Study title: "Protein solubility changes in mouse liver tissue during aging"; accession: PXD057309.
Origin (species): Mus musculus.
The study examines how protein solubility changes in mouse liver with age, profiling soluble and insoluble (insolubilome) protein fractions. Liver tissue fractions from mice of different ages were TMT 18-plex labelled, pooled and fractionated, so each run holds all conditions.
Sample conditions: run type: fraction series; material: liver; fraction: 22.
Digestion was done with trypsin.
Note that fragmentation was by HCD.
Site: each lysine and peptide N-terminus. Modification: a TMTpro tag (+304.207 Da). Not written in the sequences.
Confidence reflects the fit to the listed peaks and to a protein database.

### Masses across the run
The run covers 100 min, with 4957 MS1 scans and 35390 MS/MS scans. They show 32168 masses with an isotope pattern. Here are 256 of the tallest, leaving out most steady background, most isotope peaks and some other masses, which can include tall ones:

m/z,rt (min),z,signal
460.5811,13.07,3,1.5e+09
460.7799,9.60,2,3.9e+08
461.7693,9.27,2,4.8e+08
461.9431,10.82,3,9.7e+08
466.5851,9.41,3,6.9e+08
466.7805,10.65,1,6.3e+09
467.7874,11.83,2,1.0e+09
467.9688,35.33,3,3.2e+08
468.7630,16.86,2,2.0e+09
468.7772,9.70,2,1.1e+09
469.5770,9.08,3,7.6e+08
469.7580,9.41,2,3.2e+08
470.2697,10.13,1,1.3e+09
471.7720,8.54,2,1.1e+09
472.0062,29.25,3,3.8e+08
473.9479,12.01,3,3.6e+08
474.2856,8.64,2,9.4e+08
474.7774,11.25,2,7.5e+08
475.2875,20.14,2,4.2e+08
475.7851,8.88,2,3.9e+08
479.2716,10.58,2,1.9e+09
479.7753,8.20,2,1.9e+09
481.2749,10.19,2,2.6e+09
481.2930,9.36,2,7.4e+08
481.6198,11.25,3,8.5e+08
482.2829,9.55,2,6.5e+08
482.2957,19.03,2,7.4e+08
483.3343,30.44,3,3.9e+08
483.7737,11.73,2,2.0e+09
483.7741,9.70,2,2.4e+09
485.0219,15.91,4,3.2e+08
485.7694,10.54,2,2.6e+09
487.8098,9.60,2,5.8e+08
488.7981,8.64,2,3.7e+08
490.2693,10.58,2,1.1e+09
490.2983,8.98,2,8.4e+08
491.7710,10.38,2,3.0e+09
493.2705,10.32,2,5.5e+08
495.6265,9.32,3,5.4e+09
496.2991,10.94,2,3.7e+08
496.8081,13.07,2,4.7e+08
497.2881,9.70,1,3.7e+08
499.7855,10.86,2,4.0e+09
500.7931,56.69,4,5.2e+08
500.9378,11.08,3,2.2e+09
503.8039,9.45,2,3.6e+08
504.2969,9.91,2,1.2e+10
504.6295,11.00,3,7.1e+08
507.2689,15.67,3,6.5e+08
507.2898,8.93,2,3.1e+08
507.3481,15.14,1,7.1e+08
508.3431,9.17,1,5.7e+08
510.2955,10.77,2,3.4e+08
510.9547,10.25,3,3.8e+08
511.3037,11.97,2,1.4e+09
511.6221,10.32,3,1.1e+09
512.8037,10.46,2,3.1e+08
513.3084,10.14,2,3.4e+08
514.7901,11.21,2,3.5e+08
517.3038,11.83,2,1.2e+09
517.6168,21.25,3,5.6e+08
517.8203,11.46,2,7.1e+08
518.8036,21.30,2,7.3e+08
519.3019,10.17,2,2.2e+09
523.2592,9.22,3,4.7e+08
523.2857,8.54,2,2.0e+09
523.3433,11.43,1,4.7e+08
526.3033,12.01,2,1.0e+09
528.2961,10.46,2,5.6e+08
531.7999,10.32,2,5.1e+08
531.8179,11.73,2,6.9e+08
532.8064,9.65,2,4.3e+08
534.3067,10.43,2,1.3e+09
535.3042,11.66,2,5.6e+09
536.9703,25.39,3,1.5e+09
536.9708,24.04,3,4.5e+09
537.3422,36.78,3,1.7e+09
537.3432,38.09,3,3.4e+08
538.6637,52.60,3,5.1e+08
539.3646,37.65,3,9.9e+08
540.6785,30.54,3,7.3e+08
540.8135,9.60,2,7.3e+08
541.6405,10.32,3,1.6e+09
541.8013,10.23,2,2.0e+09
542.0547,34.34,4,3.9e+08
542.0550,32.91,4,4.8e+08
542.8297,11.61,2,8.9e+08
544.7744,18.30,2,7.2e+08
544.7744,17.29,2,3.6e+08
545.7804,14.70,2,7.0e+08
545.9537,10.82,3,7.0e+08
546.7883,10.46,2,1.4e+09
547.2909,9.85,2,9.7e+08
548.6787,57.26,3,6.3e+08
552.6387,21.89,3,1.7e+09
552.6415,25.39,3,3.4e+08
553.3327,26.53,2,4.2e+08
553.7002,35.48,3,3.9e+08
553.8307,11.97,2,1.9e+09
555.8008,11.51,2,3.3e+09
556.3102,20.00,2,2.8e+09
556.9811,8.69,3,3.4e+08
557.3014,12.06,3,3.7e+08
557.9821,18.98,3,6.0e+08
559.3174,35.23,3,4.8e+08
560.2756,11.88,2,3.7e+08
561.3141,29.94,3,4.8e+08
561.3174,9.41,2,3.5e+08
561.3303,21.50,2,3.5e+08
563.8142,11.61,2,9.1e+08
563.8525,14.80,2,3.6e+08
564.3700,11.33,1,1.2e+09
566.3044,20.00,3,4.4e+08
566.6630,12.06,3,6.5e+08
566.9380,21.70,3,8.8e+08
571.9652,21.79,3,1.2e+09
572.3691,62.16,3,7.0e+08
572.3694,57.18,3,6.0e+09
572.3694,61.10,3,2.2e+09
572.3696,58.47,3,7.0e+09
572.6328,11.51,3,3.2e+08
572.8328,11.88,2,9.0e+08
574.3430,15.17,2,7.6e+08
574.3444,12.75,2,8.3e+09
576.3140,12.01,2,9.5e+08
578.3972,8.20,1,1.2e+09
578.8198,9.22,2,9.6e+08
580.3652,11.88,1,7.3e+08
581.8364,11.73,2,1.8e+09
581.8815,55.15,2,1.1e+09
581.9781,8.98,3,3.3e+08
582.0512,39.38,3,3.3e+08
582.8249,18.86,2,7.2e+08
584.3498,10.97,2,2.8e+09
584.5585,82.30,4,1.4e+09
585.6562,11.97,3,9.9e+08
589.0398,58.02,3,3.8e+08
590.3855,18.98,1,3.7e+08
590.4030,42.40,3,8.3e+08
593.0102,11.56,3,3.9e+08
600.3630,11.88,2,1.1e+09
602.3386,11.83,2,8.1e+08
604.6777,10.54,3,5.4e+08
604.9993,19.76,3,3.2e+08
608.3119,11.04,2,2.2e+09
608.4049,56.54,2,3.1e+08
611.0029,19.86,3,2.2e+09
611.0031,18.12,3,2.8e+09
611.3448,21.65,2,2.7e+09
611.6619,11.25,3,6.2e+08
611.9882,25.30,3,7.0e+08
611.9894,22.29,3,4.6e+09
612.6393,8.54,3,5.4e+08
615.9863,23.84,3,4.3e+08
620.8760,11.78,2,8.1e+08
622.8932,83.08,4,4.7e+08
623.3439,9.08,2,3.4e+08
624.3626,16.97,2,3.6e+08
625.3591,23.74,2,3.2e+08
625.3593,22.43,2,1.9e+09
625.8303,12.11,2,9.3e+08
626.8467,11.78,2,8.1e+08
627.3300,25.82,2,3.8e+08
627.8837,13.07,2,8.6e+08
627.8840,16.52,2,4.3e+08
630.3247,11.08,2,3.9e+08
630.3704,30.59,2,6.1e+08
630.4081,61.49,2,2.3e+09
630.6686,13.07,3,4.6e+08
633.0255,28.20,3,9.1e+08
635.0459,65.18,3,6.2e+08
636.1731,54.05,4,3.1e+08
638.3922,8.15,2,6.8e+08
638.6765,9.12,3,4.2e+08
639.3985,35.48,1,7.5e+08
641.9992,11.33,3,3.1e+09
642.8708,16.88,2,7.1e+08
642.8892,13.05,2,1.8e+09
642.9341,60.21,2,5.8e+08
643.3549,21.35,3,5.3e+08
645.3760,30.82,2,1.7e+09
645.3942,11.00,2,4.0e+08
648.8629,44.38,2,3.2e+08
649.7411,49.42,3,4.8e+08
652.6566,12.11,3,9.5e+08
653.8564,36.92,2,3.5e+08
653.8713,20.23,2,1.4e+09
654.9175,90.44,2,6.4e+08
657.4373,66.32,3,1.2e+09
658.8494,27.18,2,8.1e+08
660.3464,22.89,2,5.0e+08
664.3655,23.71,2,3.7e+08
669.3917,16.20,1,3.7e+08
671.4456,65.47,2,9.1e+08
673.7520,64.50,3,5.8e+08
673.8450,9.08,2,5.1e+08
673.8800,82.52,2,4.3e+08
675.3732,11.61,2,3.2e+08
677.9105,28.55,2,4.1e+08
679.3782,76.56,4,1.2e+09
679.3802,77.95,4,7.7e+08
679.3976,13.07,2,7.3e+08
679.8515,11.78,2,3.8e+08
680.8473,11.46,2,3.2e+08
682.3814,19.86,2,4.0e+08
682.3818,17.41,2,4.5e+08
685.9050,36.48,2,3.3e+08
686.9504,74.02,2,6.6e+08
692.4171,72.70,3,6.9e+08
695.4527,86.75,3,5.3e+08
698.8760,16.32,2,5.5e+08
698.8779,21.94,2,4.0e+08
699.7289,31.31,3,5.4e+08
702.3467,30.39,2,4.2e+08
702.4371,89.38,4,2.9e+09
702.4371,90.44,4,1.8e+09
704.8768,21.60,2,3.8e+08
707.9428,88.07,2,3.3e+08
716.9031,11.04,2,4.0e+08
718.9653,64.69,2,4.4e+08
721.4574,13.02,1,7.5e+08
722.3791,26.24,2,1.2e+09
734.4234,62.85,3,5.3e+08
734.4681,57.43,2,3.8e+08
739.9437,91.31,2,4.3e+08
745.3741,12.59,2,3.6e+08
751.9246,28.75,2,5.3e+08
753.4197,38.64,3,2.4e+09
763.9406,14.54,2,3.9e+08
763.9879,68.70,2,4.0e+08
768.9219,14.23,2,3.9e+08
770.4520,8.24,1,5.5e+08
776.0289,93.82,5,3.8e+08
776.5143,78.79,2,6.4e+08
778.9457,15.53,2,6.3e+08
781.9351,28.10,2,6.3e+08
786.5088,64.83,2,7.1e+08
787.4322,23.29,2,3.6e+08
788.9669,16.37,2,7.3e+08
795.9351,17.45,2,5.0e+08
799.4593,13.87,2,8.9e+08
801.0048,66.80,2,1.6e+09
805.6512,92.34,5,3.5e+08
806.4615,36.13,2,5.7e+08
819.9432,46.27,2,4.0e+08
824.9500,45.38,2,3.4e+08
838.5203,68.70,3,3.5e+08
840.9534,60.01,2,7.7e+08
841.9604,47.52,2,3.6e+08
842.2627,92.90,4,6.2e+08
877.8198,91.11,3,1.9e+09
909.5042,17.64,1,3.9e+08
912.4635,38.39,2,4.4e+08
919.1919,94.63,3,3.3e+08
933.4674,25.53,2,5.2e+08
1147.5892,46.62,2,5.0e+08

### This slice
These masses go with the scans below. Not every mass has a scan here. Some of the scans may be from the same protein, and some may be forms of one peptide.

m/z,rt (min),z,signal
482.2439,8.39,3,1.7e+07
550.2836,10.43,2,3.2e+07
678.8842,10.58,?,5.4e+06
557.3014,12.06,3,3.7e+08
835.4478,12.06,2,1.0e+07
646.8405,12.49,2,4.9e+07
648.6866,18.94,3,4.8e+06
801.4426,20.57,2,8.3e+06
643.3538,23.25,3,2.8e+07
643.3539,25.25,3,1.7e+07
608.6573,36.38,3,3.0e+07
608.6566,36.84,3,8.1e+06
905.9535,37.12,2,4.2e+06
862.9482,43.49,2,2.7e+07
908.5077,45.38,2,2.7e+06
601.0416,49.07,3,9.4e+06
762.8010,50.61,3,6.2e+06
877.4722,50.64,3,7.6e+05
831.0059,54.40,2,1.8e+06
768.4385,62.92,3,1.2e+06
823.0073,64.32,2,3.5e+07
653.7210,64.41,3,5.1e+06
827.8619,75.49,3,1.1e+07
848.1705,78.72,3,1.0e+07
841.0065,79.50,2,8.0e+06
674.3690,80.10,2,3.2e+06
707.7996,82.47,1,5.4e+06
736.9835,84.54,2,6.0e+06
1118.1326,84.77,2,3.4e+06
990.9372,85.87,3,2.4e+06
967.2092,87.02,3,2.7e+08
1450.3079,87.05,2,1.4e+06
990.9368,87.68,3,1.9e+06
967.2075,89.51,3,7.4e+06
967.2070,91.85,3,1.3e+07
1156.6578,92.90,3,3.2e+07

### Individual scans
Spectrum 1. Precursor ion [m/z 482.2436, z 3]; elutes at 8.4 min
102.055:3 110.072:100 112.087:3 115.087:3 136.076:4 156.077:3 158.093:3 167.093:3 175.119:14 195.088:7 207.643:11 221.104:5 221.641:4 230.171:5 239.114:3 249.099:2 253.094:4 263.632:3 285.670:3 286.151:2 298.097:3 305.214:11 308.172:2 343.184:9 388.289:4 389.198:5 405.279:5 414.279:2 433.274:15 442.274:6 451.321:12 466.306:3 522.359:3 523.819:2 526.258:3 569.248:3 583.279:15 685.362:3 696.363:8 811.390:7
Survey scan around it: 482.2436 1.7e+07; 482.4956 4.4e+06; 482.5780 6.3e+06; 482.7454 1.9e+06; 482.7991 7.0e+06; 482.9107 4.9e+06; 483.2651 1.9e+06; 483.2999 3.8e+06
Proposed peptides:
1) QHDLGHM(+15.99)MR: tentative
2) QHDLGHMM(+15.99)R: tentative
These differ only in where the modification sits.
Fragment assignments, taking the likeliest candidate:
175.119 y1+
433.274 b1+
285.670 b2++
685.362 b3+
343.184 b3++
158.093 y1-NH3+
389.198 y3-CH4SO+
526.258 y4-CH4SO+
583.279 y5-CH4SO+
696.363 y6-CH4SO+
811.390 y7-CH4SO+
405.279 a1+
167.093 int(GH-CO)
195.088 int(GH)
253.094 int(HD)
308.172 int(LGH)
110.072 Imm-H
112.087 Imm-R-NH3
305.214 tag ion

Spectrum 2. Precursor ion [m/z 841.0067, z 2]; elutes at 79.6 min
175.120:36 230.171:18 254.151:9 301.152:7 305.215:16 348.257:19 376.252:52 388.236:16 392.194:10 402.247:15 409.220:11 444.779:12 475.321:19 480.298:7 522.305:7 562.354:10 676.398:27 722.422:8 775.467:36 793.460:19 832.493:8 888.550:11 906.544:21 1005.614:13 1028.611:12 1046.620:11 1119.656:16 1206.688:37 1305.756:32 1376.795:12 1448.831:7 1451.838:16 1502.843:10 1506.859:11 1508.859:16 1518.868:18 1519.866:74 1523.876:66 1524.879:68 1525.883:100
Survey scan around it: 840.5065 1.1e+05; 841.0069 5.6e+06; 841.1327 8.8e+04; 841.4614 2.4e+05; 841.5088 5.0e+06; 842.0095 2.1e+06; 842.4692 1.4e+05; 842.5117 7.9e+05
Proposed peptides:
1) AVSNVIASLIYAR: confident
Fragment assignments:
175.120 y1+
409.220 y3+
522.305 y4+
722.422 y6+
793.460 y7+
906.544 y8+
1005.614 y9+
1119.656 y10+
1206.688 y11+
1305.756 y12+
376.252 b1+
475.321 b2+
562.354 b3+
676.398 b4+
775.467 b5+
888.550 b6+
1046.620 b8+
392.194 y3-NH3+
1028.611 b8-H2O+
348.257 a1+
832.493 p-NH3++
301.152 int(VSN)
305.215 tag ion

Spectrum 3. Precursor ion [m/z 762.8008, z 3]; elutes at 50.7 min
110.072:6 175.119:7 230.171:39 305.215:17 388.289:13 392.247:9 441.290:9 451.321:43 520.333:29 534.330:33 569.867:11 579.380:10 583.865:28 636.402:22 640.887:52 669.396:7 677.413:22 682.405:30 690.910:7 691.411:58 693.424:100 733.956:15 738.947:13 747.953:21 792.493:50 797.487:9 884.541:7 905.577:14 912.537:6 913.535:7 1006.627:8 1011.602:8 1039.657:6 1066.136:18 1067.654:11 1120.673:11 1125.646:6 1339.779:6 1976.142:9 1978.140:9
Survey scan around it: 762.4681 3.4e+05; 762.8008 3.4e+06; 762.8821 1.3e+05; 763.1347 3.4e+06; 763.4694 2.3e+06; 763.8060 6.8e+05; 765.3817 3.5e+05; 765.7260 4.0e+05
Proposed peptides:
1) SKGWVNTLVGGQK: confident
Fragment assignments:
451.321 y1+
579.380 y2+
636.402 y3+
693.424 y4+
792.493 y5+
905.577 y6+
1006.627 y7+
1120.673 y8+
392.247 b1+
441.290 b3++
1067.654 b4+
534.330 b4++
583.865 b5++
640.887 b6++
691.411 b7++
747.953 b8++
797.487 b9++
682.405 b7-H2O++
738.947 b8-H2O++
1039.657 a4+
305.215 tag ion

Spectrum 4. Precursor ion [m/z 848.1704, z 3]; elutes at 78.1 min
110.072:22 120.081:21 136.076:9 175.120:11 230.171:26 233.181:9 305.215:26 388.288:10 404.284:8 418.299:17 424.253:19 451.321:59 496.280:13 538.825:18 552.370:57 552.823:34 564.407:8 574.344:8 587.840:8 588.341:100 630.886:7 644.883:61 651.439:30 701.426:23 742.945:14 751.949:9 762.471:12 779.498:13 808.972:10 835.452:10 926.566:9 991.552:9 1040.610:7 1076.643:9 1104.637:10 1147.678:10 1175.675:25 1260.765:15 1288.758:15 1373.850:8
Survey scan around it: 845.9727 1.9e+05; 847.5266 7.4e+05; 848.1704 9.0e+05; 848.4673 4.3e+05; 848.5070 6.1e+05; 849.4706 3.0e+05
Proposed peptides:
1) RTAVDSGIALLTNFQVTK: confident
Fragment assignments:
451.321 y1+
552.370 y2+
651.439 y3+
779.498 y4+
926.566 y5+
1040.610 y6+
424.253 b5++
991.552 b7+
496.280 b7++
1104.637 b8+
552.823 b8++
1175.675 b9+
588.341 b9++
1288.758 b10+
644.883 b10++
701.426 b11++
751.949 b12++
808.972 b13++
762.471 y4-NH3+
742.945 b12-H2O++
1076.643 a8+
1147.678 a9+
1260.765 a10+
120.081 Imm-F
305.215 tag ion

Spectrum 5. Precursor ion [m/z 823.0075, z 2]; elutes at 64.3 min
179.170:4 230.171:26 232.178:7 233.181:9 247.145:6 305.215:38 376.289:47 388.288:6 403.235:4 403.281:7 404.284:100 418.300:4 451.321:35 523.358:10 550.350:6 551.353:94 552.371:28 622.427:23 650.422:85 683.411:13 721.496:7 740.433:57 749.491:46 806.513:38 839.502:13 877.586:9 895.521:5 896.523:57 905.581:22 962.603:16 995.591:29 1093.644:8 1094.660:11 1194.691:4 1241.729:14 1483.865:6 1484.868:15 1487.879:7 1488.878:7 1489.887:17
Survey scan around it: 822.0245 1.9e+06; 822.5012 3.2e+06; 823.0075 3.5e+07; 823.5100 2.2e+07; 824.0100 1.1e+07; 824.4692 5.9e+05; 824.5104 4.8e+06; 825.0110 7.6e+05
Proposed peptides:
1) VFVVGVGMTK: confident
Fragment assignments:
451.321 y1+
552.371 y2+
683.411 y3+
740.433 y4+
839.502 y5+
896.523 y6+
995.591 y7+
1094.660 y8+
1241.729 y9+
404.284 b1+
551.353 b2+
650.422 b3+
749.491 b4+
806.513 b5+
905.581 b6+
962.603 b7+
1093.644 b8+
1194.691 b9+
376.289 a1+
523.358 a2+
622.427 a3+
721.496 a4+
877.586 a6+
247.145 int(FV)
403.235 int(FVVG)
305.215 tag ion

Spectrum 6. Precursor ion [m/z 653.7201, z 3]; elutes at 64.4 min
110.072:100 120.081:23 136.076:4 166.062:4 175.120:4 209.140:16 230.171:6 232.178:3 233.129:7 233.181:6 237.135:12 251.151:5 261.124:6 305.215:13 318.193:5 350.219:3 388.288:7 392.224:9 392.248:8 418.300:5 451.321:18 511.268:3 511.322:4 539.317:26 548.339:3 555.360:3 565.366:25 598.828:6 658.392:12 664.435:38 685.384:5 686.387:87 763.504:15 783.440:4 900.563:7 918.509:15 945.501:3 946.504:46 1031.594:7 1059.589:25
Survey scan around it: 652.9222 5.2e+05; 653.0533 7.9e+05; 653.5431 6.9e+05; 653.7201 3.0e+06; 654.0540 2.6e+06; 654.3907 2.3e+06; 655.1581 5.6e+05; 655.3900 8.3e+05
Proposed peptides:
1) SFFPYIHVVNK: confident
Fragment assignments:
451.321 y1+
565.366 y2+
664.435 y3+
763.504 y4+
900.563 y5+
392.248 b1+
539.317 b2+
686.387 b3+
783.440 b4+
946.504 b5+
1059.589 b6+
598.828 b7++
548.339 y2-NH3+
511.322 a2+
658.392 a3+
918.509 a5+
1031.594 a6+
209.140 int(HV-CO)
233.129 int(PY-CO)
237.135 int(HV)
251.151 int(IH)
261.124 int(PY)
350.219 int(IHV)
511.268 int(PYIH)
110.072 Imm-H
120.081 Imm-F
136.076 Imm-Y
305.215 tag ion

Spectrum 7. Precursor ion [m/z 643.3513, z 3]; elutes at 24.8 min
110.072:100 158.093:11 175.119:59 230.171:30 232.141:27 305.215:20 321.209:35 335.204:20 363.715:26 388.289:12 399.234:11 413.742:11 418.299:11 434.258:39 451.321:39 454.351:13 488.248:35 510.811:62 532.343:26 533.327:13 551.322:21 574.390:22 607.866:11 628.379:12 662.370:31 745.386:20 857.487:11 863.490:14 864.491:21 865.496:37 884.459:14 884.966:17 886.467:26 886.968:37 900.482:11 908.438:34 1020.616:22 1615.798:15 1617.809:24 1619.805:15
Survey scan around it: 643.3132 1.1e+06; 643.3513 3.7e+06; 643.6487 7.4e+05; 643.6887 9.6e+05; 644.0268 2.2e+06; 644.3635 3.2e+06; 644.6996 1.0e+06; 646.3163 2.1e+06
Proposed peptides:
1) EVEMDAVGKEGR: fairly confident
Fragment assignments:
175.119 y1+
232.141 y2+
1020.616 y7+
510.811 y7++
434.258 b1+
533.327 b2+
662.370 b3+
908.438 b5+
158.093 y1-NH3+
305.215 tag ion

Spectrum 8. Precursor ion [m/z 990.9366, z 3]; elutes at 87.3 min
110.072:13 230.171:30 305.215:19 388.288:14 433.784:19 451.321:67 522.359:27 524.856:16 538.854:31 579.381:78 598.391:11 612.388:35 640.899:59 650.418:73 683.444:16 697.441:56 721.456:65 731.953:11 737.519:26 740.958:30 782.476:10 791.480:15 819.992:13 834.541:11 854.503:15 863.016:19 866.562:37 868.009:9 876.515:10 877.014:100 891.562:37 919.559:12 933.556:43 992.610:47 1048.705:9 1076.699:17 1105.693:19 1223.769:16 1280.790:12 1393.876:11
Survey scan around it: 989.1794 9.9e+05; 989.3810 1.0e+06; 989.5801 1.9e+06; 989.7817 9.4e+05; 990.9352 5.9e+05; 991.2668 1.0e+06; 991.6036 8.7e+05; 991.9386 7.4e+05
Proposed peptides:
1) KEPLFGISTGNIITGLAAGAK: confident
Fragment assignments:
451.321 y1+
522.359 y2+
579.381 y3+
650.418 y4+
721.456 y5+
834.541 y6+
891.562 y7+
992.610 y8+
1105.693 y9+
737.519 b1+
866.562 b2+
433.784 b2++
1076.699 b4+
538.854 b4++
1223.769 b5+
612.388 b5++
1280.790 b6+
640.899 b6++
1393.876 b7+
697.441 b7++
740.958 b8++
791.480 b9++
819.992 b10++
877.014 b11++
933.556 b12++
731.953 b8-H2O++
782.476 b9-H2O++
868.009 b11-H2O++
1048.705 a4+
305.215 tag ion

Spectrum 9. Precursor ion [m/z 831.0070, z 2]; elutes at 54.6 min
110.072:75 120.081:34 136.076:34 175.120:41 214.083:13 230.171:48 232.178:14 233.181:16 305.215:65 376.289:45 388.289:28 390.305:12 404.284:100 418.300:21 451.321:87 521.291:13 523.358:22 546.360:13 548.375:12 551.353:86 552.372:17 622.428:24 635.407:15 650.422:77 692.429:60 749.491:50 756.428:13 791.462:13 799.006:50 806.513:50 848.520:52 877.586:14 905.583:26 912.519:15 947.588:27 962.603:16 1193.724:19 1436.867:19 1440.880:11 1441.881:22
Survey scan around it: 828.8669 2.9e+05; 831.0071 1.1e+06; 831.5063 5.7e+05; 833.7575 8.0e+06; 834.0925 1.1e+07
Compared with scan 5, this peptide measures about 16.00 Da heavier. Shared peaks include that scan's b2+, b3+, b4+, b5+, b6+, b7+, y1+ and y2+. Shifted by that mass: scan 5's y4+ to 756.428, y6+ to 912.519.
Proposed peptides:
1) VFVVGVGM(+15.99)TK: confident
Fragment assignments:
451.321 y1+
552.372 y2+
756.428 y4+
912.519 y6+
404.284 b1+
551.353 b2+
650.422 b3+
749.491 b4+
806.513 b5+
905.583 b6+
962.603 b7+
635.407 y3-CH4SO+
692.429 y4-CH4SO+
848.520 y6-CH4SO+
947.588 y7-CH4SO+
1193.724 y9-CH4SO+
376.289 a1+
523.358 a2+
622.428 a3+
877.586 a6+
799.006 p-CH4SO++
120.081 Imm-F
305.215 tag ion

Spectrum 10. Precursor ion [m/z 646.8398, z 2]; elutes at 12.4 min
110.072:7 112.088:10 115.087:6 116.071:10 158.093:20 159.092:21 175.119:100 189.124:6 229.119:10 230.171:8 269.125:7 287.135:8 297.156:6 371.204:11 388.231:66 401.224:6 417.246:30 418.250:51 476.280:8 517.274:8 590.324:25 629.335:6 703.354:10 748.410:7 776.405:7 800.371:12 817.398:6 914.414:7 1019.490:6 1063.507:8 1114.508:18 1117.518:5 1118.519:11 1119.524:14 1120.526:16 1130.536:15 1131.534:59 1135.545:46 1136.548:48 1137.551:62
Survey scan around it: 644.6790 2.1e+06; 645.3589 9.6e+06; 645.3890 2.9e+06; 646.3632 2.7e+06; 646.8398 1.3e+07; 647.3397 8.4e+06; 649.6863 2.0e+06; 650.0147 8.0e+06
Proposed peptides:
1) GNNWEGGVR: confident
Fragment assignments:
175.119 y1+
388.231 y4+
517.274 y5+
703.354 y6+
817.398 y7+
476.280 b2+
590.324 b3+
776.405 b4+
1019.490 b7+
158.093 y1-NH3+
371.204 y4-NH3+
800.371 y7-NH3+
914.414 y8-NH3+
748.410 a4+
112.088 Imm-R-NH3
159.092 Imm-W

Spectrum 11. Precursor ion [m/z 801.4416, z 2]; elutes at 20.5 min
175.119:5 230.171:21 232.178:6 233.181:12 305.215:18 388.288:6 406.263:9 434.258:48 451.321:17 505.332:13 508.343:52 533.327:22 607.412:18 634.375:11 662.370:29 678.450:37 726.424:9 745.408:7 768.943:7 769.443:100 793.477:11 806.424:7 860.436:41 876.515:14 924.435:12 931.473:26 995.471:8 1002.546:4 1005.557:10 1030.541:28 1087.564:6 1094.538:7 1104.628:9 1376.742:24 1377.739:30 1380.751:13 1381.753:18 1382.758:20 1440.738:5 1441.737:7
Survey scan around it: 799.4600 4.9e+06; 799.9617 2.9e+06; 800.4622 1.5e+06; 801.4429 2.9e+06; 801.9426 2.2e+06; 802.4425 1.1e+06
Compared with scan 7, this peptide measures about 326.16 Da lighter. Shared peaks include scan 7's b1+, b2+ and b3+.
Proposed peptides:
1) EVEM(+15.99)DAVGK: confident
Fragment assignments:
451.321 y1+
508.343 y2+
607.412 y3+
678.450 y4+
793.477 y5+
434.258 b1+
533.327 b2+
662.370 b3+
924.435 b5+
995.471 b6+
1094.538 b7+
876.515 y6-CH4SO+
1005.557 y7-CH4SO+
1104.628 y8-CH4SO+
745.408 b4-CH4SO+
860.436 b5-CH4SO+
931.473 b6-CH4SO+
1030.541 b7-CH4SO+
1087.564 b8-CH4SO+
406.263 a1+
505.332 a2+
634.375 a3+
769.443 p-CH4SO++
305.215 tag ion

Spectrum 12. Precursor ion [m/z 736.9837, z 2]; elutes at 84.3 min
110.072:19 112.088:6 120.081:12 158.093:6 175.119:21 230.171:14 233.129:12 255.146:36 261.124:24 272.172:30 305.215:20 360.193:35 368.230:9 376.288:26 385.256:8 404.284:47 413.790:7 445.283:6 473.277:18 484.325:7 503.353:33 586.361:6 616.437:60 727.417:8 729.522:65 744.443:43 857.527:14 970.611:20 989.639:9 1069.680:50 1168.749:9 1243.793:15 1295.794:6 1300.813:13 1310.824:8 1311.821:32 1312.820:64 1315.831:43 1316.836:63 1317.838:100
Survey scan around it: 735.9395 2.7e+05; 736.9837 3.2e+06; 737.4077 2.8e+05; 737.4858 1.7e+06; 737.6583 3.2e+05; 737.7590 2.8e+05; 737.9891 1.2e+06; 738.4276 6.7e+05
Proposed peptides:
1) VVLIPYVLPR: confident
Fragment assignments:
175.119 y1+
272.172 y2+
385.256 y3+
484.325 y4+
744.443 y6+
857.527 y7+
970.611 y8+
1069.680 y9+
404.284 b1+
503.353 b2+
616.437 b3+
729.522 b4+
989.639 b6+
158.093 y1-NH3+
255.146 y2-NH3+
368.230 y3-NH3+
727.417 y6-NH3+
376.288 a1+
233.129 int(PY-CO)
261.124 int(PY)
360.193 int(PYV)
473.277 int(IPYV)
112.088 Imm-R-NH3
305.215 tag ion

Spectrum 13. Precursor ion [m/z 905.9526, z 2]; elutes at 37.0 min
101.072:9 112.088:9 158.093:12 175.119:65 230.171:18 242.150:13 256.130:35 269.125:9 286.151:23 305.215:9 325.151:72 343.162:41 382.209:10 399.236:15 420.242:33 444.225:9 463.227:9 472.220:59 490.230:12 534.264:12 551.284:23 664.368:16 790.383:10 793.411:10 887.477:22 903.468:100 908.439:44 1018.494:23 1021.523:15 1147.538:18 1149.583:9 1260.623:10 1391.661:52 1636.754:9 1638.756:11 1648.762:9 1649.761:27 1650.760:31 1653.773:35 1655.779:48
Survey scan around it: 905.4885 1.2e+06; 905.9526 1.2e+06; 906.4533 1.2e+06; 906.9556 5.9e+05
Proposed peptides:
1) DMIEDIQQAGSGSR: confident
Fragment assignments:
175.119 y1+
463.227 y5+
534.264 y6+
790.383 y8+
903.468 y9+
1018.494 y10+
1147.538 y11+
1260.623 y12+
1391.661 y13+
420.242 b1+
551.284 b2+
664.368 b3+
793.411 b4+
908.439 b5+
1021.523 b6+
1149.583 b7+
158.093 y1-NH3+
242.150 int(IQ)
101.072 Imm-Q
112.088 Imm-R-NH3
305.215 tag ion

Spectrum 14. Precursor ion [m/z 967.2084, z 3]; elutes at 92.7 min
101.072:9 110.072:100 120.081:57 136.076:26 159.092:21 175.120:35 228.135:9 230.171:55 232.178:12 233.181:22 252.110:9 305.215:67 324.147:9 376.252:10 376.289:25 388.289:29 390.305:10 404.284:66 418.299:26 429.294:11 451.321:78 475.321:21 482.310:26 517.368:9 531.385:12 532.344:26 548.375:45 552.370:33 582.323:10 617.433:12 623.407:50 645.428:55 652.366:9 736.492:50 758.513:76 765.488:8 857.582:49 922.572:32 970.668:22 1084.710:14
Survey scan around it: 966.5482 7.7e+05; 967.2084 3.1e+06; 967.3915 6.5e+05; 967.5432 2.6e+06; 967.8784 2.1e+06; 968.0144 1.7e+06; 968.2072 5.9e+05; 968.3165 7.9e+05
Proposed peptides:
1) VAGLLVLNYSNDYNHWLATK: confident
Fragment assignments:
451.321 y1+
552.370 y2+
623.407 y3+
736.492 y4+
922.572 y5+
404.284 b1+
475.321 b2+
532.344 b3+
645.428 b4+
758.513 b5+
857.582 b6+
970.668 b7+
1084.710 b8+
376.289 a1+
617.433 a4+
228.135 int(LN)
252.110 int(NH)
324.147 int(HW)
110.072 Imm-H
136.076 Imm-Y
159.092 Imm-W
305.215 tag ion

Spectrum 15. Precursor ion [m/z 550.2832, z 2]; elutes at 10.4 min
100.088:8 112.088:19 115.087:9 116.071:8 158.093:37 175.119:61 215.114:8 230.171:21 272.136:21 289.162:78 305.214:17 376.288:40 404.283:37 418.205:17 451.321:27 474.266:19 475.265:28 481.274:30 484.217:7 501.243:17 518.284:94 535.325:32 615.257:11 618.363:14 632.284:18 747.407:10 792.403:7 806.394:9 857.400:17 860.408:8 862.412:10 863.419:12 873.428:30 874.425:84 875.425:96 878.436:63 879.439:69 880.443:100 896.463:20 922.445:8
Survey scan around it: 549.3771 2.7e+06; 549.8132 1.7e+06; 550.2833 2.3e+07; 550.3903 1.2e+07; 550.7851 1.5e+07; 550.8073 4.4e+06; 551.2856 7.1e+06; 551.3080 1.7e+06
Proposed peptides:
1) VMM(+15.99)EGGR: fairly confident
Fragment assignments:
175.119 y1+
289.162 y3+
418.205 y4+
404.283 b1+
535.325 b2+
158.093 y1-NH3+
215.114 y2-NH3+
272.136 y3-NH3+
501.243 y5-CH4SO+
632.284 y6-CH4SO+
618.363 b3-CH4SO+
747.407 b4-CH4SO+
376.288 a1+
518.284 p-CH4SO++
112.088 Imm-R-NH3
305.214 tag ion

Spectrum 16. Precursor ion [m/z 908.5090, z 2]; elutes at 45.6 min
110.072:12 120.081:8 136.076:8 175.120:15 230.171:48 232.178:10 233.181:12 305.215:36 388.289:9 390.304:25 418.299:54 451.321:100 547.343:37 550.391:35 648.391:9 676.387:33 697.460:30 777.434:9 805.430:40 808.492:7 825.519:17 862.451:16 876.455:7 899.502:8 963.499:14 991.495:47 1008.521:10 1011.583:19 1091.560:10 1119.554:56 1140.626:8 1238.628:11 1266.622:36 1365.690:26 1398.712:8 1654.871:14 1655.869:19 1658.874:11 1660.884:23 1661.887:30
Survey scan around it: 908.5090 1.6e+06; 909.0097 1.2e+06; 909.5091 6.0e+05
Proposed peptides:
1) LEEEGEQFVK: confident
Fragment assignments:
451.321 y1+
550.391 y2+
697.460 y3+
825.519 y4+
1011.583 y6+
1140.626 y7+
1398.712 y9+
418.299 b1+
547.343 b2+
676.387 b3+
805.430 b4+
862.451 b5+
991.495 b6+
1119.554 b7+
1266.622 b8+
1365.690 b9+
808.492 y4-NH3+
390.304 a1+
648.391 a3+
777.434 a4+
963.499 a6+
1091.560 a7+
1238.628 a8+
899.502 p-H2O++
120.081 Imm-F
305.215 tag ion

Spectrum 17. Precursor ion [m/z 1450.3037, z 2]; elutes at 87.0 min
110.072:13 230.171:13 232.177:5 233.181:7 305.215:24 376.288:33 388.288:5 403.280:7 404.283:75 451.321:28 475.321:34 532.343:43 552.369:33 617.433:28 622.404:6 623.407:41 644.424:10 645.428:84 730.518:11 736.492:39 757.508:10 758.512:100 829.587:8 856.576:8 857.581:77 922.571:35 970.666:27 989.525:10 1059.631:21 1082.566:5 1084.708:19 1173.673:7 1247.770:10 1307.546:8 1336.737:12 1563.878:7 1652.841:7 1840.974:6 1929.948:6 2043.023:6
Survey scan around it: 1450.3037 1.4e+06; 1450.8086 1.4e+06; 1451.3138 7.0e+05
The same neutral mass as scan 14, at another charge, but 6 min earlier. Shared peaks include scan 14's b6+, b7+, b8+, y1+, y2+, y3+, y4+ and y5+.
Proposed peptides:
1) VAGLLVLNYSNDYNHWLATK: confident
Fragment assignments:
451.321 y1+
552.369 y2+
623.407 y3+
736.492 y4+
922.571 y5+
1059.631 y6+
1173.673 y7+
1336.737 y8+
1652.841 y11+
1929.948 y13+
2043.023 y14+
404.283 b1+
475.321 b2+
532.343 b3+
645.428 b4+
758.512 b5+
857.581 b6+
970.666 b7+
1084.708 b8+
1247.770 b9+
1563.878 b12+
1840.974 b14+
989.525 b15++
1082.566 b16++
376.288 a1+
617.433 a4+
730.518 a5+
829.587 a6+
110.072 Imm-H
305.215 tag ion

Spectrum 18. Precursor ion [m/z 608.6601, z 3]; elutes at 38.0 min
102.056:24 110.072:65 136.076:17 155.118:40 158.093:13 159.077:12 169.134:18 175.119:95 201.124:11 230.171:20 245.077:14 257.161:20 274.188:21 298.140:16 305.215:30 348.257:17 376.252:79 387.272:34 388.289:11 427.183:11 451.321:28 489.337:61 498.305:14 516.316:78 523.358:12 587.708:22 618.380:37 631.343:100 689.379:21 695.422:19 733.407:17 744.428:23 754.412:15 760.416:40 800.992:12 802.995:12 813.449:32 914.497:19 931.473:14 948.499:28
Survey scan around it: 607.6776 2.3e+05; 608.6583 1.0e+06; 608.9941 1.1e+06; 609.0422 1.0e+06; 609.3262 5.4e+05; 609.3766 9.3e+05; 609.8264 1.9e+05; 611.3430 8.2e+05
Proposed peptides:
1) ALENNM(+15.99)SLDEIVR: confident
Fragment assignments:
175.119 y1+
274.188 y2+
387.272 y3+
516.316 y4+
631.343 y5+
744.428 y6+
376.252 b1+
489.337 b2+
618.380 b3+
158.093 y1-NH3+
257.161 y2-NH3+
498.305 y4-H2O+
813.449 y7-H2O+
914.497 y8-CH4SO+
348.257 a1+
201.124 int(SL)
245.077 int(DE)
102.056 Imm-E
305.215 tag ion

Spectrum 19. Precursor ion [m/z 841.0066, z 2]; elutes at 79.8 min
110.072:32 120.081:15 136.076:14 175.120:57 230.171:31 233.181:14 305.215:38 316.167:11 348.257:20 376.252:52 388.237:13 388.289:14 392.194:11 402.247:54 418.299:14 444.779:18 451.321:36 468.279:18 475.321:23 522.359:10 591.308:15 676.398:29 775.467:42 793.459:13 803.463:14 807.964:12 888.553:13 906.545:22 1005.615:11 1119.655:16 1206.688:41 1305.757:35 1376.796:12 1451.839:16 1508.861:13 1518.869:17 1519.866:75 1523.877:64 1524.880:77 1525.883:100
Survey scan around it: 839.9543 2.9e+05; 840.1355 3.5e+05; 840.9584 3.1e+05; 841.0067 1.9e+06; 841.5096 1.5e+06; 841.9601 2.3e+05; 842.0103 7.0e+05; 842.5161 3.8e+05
The same precursor as scan 2 and at about the same time. Recurring here: that scan's b6+, y1+, y7+, y8+, y9+, y10+, y11+ and y12+.
Proposed peptides:
1) AVSNVIASLIYAR: confident
Fragment assignments:
175.120 y1+
793.459 y7+
906.545 y8+
1005.615 y9+
1119.655 y10+
1206.688 y11+
1305.757 y12+
376.252 b1+
475.321 b2+
676.398 b4+
775.467 b5+
888.553 b6+
392.194 y3-NH3+
348.257 a1+
136.076 Imm-Y
305.215 tag ion

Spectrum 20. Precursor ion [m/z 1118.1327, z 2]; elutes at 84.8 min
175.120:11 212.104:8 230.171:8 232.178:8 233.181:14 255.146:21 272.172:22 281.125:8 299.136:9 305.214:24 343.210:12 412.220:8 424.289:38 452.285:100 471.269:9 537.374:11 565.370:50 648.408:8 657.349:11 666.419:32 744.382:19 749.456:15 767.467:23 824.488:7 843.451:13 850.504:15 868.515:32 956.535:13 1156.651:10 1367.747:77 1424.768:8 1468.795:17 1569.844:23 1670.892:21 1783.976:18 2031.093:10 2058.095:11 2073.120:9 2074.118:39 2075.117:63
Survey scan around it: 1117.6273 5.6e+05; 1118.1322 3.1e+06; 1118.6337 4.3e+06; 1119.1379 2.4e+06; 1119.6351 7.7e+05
Proposed peptides:
1) FLTTTPNSLLVSWQAPR: confident
Fragment assignments:
175.120 y1+
272.172 y2+
343.210 y3+
471.269 y4+
657.349 y5+
744.382 y6+
843.451 y7+
956.535 y8+
1156.651 y10+
1367.747 y12+
1468.795 y13+
1569.844 y14+
1670.892 y15+
1783.976 y16+
452.285 b1+
565.370 b2+
666.419 b3+
767.467 b4+
868.515 b5+
255.146 y2-NH3+
648.408 b3-H2O+
749.456 b4-H2O+
850.504 b5-H2O+
424.289 a1+
537.374 a2+
212.104 int(PN)
281.125 int(PNS-H2O)
299.136 int(PNS)
412.220 int(PNSL)
305.214 tag ion

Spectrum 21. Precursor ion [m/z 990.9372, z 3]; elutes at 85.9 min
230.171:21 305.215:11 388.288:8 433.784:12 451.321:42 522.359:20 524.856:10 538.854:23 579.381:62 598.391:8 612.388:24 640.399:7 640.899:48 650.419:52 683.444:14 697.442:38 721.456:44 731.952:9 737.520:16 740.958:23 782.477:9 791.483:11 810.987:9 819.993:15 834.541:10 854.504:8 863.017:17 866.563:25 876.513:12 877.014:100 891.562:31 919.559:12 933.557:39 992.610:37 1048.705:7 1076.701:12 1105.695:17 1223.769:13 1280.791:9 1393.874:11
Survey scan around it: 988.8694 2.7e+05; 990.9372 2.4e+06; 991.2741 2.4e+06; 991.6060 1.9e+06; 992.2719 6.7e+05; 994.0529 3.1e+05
Same precursor as scan 8. Shared peaks include scan 8's y2+, y3+, y4+, y5+, y6+, y7+, y8+ and y9+.
Proposed peptides:
1) KEPLFGISTGNIITGLAAGAK: confident
Fragment assignments:
451.321 y1+
522.359 y2+
579.381 y3+
650.419 y4+
721.456 y5+
834.541 y6+
891.562 y7+
992.610 y8+
1105.695 y9+
737.520 b1+
866.563 b2+
433.784 b2++
1076.701 b4+
538.854 b4++
1223.769 b5+
612.388 b5++
1280.791 b6+
640.899 b6++
1393.874 b7+
697.442 b7++
740.958 b8++
791.483 b9++
819.993 b10++
877.014 b11++
933.557 b12++
731.952 b8-H2O++
782.477 b9-H2O++
810.987 b10-H2O++
1048.705 a4+
305.215 tag ion

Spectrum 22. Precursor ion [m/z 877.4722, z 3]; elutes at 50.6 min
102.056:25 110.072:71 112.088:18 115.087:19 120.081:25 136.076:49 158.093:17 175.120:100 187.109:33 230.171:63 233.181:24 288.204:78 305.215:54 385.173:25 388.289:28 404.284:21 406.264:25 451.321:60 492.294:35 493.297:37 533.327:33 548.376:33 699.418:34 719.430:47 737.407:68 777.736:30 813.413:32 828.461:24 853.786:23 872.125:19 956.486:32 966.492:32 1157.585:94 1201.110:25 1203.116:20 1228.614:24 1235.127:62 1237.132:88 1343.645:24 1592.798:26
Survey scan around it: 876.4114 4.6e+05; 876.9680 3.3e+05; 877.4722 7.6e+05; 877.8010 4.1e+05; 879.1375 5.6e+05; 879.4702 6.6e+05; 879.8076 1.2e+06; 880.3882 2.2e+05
Proposed peptides:
1) TLAEINANRADAEEEAATRIPA: fairly confident
Fragment assignments:
187.109 y2+
699.418 y7+
828.461 y8+
1157.585 y11+
1343.645 y13+
956.486 y18++
406.264 b1+
719.430 b4+
737.407 b11++
966.492 b15++
102.056 Imm-E
112.088 Imm-R-NH3
305.215 tag ion

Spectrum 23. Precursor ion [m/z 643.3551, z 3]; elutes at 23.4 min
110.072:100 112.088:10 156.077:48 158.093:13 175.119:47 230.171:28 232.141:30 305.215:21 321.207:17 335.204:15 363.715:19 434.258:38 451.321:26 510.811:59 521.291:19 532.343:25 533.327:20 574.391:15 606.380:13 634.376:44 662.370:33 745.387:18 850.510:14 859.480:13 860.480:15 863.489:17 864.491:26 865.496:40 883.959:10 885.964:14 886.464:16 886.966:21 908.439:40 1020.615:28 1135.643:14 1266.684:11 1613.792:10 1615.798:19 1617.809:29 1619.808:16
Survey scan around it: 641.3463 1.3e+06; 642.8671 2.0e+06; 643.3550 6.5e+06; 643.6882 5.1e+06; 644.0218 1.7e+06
Same precursor as scan 7. Recurring here: that scan's b1+, b2+, b3+, b5+, y1+, y2+, y7+ and y7++.
Proposed peptides:
1) EVEMDAVGKEGR: confident
Fragment assignments:
175.119 y1+
232.141 y2+
850.510 y5+
1020.615 y7+
510.811 y7++
1135.643 y8+
1266.684 y9+
434.258 b1+
533.327 b2+
662.370 b3+
908.439 b5+
158.093 y1-NH3+
634.376 a3+
112.088 Imm-R-NH3
305.215 tag ion

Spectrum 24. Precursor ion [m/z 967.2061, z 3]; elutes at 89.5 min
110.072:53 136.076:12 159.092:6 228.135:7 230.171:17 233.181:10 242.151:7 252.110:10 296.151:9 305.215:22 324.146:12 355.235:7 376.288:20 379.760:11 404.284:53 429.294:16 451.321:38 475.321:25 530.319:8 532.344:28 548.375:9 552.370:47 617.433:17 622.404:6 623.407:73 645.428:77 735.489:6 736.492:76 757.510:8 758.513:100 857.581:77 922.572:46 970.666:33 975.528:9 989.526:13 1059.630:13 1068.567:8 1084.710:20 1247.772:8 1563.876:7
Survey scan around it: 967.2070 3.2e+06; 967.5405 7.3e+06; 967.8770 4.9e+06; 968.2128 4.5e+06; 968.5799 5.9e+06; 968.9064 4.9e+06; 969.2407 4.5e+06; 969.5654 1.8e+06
The same neutral mass as scan 17, in a different charge state, but 3 min later. Shared peaks include that scan's b12+, b15++, y1+, y2+, y3+, y4+, y5+ and y6+.
Proposed peptides:
1) VAGLLVLNYSNDYNHWLATK: confident
Fragment assignments:
451.321 y1+
552.370 y2+
623.407 y3+
736.492 y4+
922.572 y5+
1059.630 y6+
530.319 y6++
404.284 b1+
475.321 b2+
532.344 b3+
645.428 b4+
758.513 b5+
857.581 b6+
970.666 b7+
1084.710 b8+
1247.772 b9+
1563.876 b12+
989.526 b15++
376.288 a1+
617.433 a4+
228.135 int(LN)
242.151 int(AGL)
252.110 int(NH)
296.151 int(HW-CO)
324.146 int(HW)
355.235 int(AGLL)
110.072 Imm-H
136.076 Imm-Y
159.092 Imm-W
305.215 tag ion

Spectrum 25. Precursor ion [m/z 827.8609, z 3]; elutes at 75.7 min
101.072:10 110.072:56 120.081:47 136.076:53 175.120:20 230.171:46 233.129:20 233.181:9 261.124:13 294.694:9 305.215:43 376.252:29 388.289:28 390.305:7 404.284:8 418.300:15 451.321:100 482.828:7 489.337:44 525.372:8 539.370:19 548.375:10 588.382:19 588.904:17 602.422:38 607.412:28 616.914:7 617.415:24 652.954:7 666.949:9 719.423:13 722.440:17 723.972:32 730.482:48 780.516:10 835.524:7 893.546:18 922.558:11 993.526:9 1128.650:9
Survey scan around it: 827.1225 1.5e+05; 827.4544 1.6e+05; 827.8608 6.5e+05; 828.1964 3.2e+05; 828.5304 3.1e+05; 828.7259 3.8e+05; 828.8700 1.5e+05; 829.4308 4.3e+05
Proposed peptides:
1) GKLGLVGVNLSLDGVK: confident
Fragment assignments:
451.321 y1+
607.412 y3+
722.440 y4+
835.524 y5+
922.558 y6+
482.828 b4++
539.370 b5++
588.904 b6++
617.415 b7++
666.949 b8++
723.972 b9++
780.516 b10++
305.215 tag ion
Probably mixed in: ALIQYFSPYVSADMHK, charge 3, m/z 826.79; its peaks: b2+ 489.337, y2+ 588.382, b3+ 602.422, y3+ 719.423, b4+ 730.482, b5+ 893.546

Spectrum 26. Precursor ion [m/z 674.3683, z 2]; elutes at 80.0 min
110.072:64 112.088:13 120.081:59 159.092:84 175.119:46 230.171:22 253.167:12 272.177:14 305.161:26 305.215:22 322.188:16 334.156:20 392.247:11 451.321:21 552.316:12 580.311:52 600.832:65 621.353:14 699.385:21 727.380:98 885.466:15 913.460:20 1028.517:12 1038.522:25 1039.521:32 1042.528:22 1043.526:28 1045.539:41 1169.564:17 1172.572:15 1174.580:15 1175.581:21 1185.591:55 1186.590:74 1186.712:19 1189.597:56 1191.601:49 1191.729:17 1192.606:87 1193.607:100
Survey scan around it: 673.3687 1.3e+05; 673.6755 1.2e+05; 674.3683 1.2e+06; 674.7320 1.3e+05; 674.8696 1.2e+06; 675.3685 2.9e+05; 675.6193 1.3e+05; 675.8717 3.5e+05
Proposed peptides:
1) SGMFWLRF: confident
Fragment assignments:
322.188 y2+
621.353 y4+
392.247 b1+
580.311 b3+
727.380 b4+
913.460 b5+
305.161 y2-NH3+
552.316 a3+
699.385 a4+
885.466 a5+
112.088 Imm-R-NH3
120.081 Imm-F
159.092 Imm-W
305.215 tag ion

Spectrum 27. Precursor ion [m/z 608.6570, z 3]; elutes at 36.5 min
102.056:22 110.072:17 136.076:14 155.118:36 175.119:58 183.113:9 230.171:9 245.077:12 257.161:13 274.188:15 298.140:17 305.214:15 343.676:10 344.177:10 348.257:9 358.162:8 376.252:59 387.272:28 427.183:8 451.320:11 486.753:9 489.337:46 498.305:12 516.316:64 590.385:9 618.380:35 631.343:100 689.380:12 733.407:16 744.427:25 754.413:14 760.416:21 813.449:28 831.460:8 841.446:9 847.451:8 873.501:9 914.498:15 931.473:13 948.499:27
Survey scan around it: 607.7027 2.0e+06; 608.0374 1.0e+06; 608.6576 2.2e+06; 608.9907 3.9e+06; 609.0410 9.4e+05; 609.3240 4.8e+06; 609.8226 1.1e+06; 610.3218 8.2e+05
The same precursor as scan 18. Shared peaks include scan 18's b2+, b3+, y1+, y2+, y3+, y4+, y5+ and y6+.
Proposed peptides:
1) ALENNM(+15.99)SLDEIVR: confident
Fragment assignments:
175.119 y1+
274.188 y2+
387.272 y3+
516.316 y4+
631.343 y5+
744.427 y6+
831.460 y7+
376.252 b1+
489.337 b2+
618.380 b3+
257.161 y2-NH3+
498.305 y4-H2O+
813.449 y7-H2O+
914.498 y8-CH4SO+
348.257 a1+
590.385 a3+
245.077 int(DE)
358.162 int(LDE)
102.056 Imm-E
305.214 tag ion

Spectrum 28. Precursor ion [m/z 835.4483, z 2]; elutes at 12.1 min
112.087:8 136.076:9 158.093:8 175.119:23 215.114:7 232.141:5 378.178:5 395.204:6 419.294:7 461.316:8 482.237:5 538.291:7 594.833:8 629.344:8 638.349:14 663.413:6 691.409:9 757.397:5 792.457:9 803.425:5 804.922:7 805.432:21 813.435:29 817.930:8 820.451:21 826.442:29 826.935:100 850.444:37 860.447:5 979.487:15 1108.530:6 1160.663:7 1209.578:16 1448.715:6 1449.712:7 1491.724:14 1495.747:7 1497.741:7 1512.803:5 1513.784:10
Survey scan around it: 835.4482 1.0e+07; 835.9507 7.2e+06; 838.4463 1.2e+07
Proposed peptides:
1) RTEEGPTLSYGR: confident
Fragment assignments:
175.119 y1+
232.141 y2+
395.204 y3+
482.237 y4+
850.444 y8+
979.487 y9+
1108.530 y10+
1209.578 y11+
461.316 b1+
691.409 b3+
820.451 b4+
538.291 b7++
594.833 b8++
638.349 b9++
158.093 y1-NH3+
215.114 y2-NH3+
378.178 y3-NH3+
803.425 b4-NH3+
860.447 b5-NH3+
629.344 b9-H2O++
663.413 a3+
792.457 a4+
826.442 p-H2O++
826.935 p-NH3++
112.087 Imm-R-NH3
136.076 Imm-Y

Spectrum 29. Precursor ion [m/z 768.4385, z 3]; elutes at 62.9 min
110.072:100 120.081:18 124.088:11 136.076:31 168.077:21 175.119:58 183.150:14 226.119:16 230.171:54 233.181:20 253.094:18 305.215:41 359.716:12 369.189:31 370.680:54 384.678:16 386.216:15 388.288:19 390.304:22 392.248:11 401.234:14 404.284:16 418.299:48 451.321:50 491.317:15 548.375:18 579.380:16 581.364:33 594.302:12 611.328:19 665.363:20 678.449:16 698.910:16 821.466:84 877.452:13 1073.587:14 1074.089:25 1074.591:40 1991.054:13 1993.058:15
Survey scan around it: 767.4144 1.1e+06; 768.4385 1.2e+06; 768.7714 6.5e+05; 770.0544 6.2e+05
Proposed peptides:
1) SVTGWKEIEYEVVR: fairly confident
Fragment assignments:
175.119 y1+
665.363 y5+
392.248 b1+
491.317 b2+
698.910 b7++
136.076 Imm-Y
305.215 tag ion

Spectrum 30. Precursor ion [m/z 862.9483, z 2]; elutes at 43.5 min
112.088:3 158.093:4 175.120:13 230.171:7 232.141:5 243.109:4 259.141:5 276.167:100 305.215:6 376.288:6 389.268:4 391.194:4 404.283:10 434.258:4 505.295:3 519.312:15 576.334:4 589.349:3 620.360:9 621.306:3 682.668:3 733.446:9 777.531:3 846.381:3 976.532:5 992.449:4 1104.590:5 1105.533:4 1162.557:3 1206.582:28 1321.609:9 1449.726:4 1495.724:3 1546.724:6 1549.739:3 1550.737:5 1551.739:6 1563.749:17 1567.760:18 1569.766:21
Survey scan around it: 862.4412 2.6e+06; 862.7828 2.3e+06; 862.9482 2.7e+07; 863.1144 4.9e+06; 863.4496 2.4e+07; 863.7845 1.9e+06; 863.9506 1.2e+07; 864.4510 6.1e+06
Proposed peptides:
1) VDTLENQVMDTR: confident
Fragment assignments:
175.120 y1+
276.167 y2+
391.194 y3+
621.306 y5+
992.449 y8+
1105.533 y9+
1206.582 y10+
1321.609 y11+
404.283 b1+
519.312 b2+
620.360 b3+
733.446 b4+
976.532 b6+
1104.590 b7+
1449.726 b10+
158.093 y1-NH3+
259.141 y2-NH3+
846.381 y7-NH3+
376.288 a1+
243.109 int(NQ)
112.088 Imm-R-NH3
305.215 tag ion

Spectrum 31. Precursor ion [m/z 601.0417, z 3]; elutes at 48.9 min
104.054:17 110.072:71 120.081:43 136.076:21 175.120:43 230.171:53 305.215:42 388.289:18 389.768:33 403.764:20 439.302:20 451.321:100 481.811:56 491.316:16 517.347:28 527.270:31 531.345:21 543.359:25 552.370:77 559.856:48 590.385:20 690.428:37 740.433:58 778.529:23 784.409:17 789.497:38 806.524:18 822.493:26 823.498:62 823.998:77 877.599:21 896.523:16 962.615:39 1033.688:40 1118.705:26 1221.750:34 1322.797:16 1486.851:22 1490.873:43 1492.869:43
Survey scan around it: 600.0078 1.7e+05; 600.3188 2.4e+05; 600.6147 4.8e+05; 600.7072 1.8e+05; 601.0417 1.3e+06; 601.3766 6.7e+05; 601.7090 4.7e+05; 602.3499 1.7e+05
Compared with scan 5, the neutral mass is about 156.10 Da heavier. Recurring here: scan 5's y1+, y2+, y4+ and y6+. Moved by the same mass: scan 5's b3+ to 806.524 (b4+ here), b5+ to 962.615 (b6+ here), b7+ to 1118.705 (b8+ here).
Proposed peptides:
1) RVFVVGVGMTK: confident
Fragment assignments:
451.321 y1+
552.370 y2+
740.433 y4+
896.523 y6+
806.524 b4+
403.764 b4++
962.615 b6+
481.811 b6++
531.345 b7++
1118.705 b8+
559.856 b8++
1322.797 y10-H2O+
543.359 b2-NH3+
690.428 b3-NH3+
789.497 b4-NH3+
778.529 a4+
104.054 Imm-M
120.081 Imm-F
305.215 tag ion

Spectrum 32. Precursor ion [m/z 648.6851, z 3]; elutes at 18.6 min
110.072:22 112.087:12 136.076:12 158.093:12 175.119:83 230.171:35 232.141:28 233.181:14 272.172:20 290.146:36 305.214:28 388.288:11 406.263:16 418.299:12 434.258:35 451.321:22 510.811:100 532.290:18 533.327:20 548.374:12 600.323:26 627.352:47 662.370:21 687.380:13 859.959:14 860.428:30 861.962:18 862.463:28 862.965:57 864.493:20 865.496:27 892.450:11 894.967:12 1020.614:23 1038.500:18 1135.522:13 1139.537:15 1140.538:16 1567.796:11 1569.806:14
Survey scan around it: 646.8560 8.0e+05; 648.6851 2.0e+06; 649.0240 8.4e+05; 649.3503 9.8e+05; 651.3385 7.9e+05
Compared with scan 23, this peptide measures about 15.99 Da heavier. Shared peaks include that scan's b1+, b2+, b3+, y1+, y2+, y7+ and y7++.
Proposed peptides:
1) EVEM(+15.99)DAVGKEGR: confident
Fragment assignments:
175.119 y1+
232.141 y2+
1020.614 y7+
510.811 y7++
434.258 b1+
533.327 b2+
662.370 b3+
158.093 y1-NH3+
860.428 b5-CH4SO+
406.263 a1+
627.352 p-CH4SO+++
112.087 Imm-R-NH3
305.214 tag ion

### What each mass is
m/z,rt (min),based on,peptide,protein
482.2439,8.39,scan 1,QHDLGHM(+15.99)MR (site uncertain),Fn1
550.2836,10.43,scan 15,VMM(+15.99)EGGR,Pabpc1
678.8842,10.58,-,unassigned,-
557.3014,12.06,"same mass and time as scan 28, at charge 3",RTEEGPTLSYGR,Matr3
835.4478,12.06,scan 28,RTEEGPTLSYGR,Matr3
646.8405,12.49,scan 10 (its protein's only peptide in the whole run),GNNWEGGVR,Sts (rests on one peptide)
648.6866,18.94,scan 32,EVEM(+15.99)DAVGKEGR,Cps1
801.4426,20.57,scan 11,EVEM(+15.99)DAVGK,Cps1
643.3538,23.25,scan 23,EVEMDAVGKEGR,Cps1
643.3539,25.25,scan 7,EVEMDAVGKEGR,Cps1
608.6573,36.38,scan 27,ALENNM(+15.99)SLDEIVR,Cps1
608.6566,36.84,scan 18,ALENNM(+15.99)SLDEIVR,Cps1
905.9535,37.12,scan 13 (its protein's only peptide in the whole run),DMIEDIQQAGSGSR,Casp9 (rests on one peptide)
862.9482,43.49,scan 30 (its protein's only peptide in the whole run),VDTLENQVMDTR,Gstm3 (rests on one peptide)
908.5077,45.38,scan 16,LEEEGEQFVK,Scp2
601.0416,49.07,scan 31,RVFVVGVGMTK,Scp2
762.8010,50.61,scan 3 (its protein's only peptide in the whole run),SKGWVNTLVGGQK,Ide (rests on one peptide)
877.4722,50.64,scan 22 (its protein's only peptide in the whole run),TLAEINANRADAEEEAATRIPA,Dync1i2 (rests on one peptide)
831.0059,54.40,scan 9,VFVVGVGM(+15.99)TK,Scp2
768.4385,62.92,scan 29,SVTGWKEIEYEVVR,Cps1
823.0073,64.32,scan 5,VFVVGVGMTK,Scp2
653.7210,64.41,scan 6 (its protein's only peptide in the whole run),SFFPYIHVVNK,Tcf20 (rests on one peptide)
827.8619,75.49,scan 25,GKLGLVGVNLSLDGVK,Acly
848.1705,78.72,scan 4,RTAVDSGIALLTNFQVTK,Cps1
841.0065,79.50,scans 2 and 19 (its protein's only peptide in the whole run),AVSNVIASLIYAR,Cyp2d26 (rests on one peptide)
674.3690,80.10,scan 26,SGMFWLRF,Uqcrc1
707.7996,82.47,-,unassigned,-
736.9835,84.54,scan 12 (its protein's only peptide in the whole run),VVLIPYVLPR,Aacs (rests on one peptide)
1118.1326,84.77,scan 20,FLTTTPNSLLVSWQAPR,Fn1
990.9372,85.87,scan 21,KEPLFGISTGNIITGLAAGAK,Cps1
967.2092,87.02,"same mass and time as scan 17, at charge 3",VAGLLVLNYSNDYNHWLATK,Cps1
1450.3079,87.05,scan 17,VAGLLVLNYSNDYNHWLATK,Cps1
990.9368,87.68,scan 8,KEPLFGISTGNIITGLAAGAK,Cps1
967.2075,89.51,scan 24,VAGLLVLNYSNDYNHWLATK,Cps1
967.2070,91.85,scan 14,VAGLLVLNYSNDYNHWLATK,Cps1
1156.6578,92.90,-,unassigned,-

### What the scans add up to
- Scans 1 and 20: 2 peptides of Fibronectin (Fn1, P11276). These scans cover residues 487-495 and 2001-2017 of its 2477 residues.
- Scans 4, 7, 8, 11, 14, 17, 18, 21, 23, 24, 27, 29 and 32: 7 peptides of Carbamoyl-phosphate synthase [ammonia], mitochondrial (Cps1, Q8C196). These scans cover residues 128-147, 287-307, 625-638, 857-869, 1175-1186 and 1454-1471 of its 1500 residues.
- Scans 5, 9, 16 and 31: 3 peptides of Sterol carrier protein 2 (Scp2, P32020). These scans cover residues 13-23 and 444-453 of its 547 residues.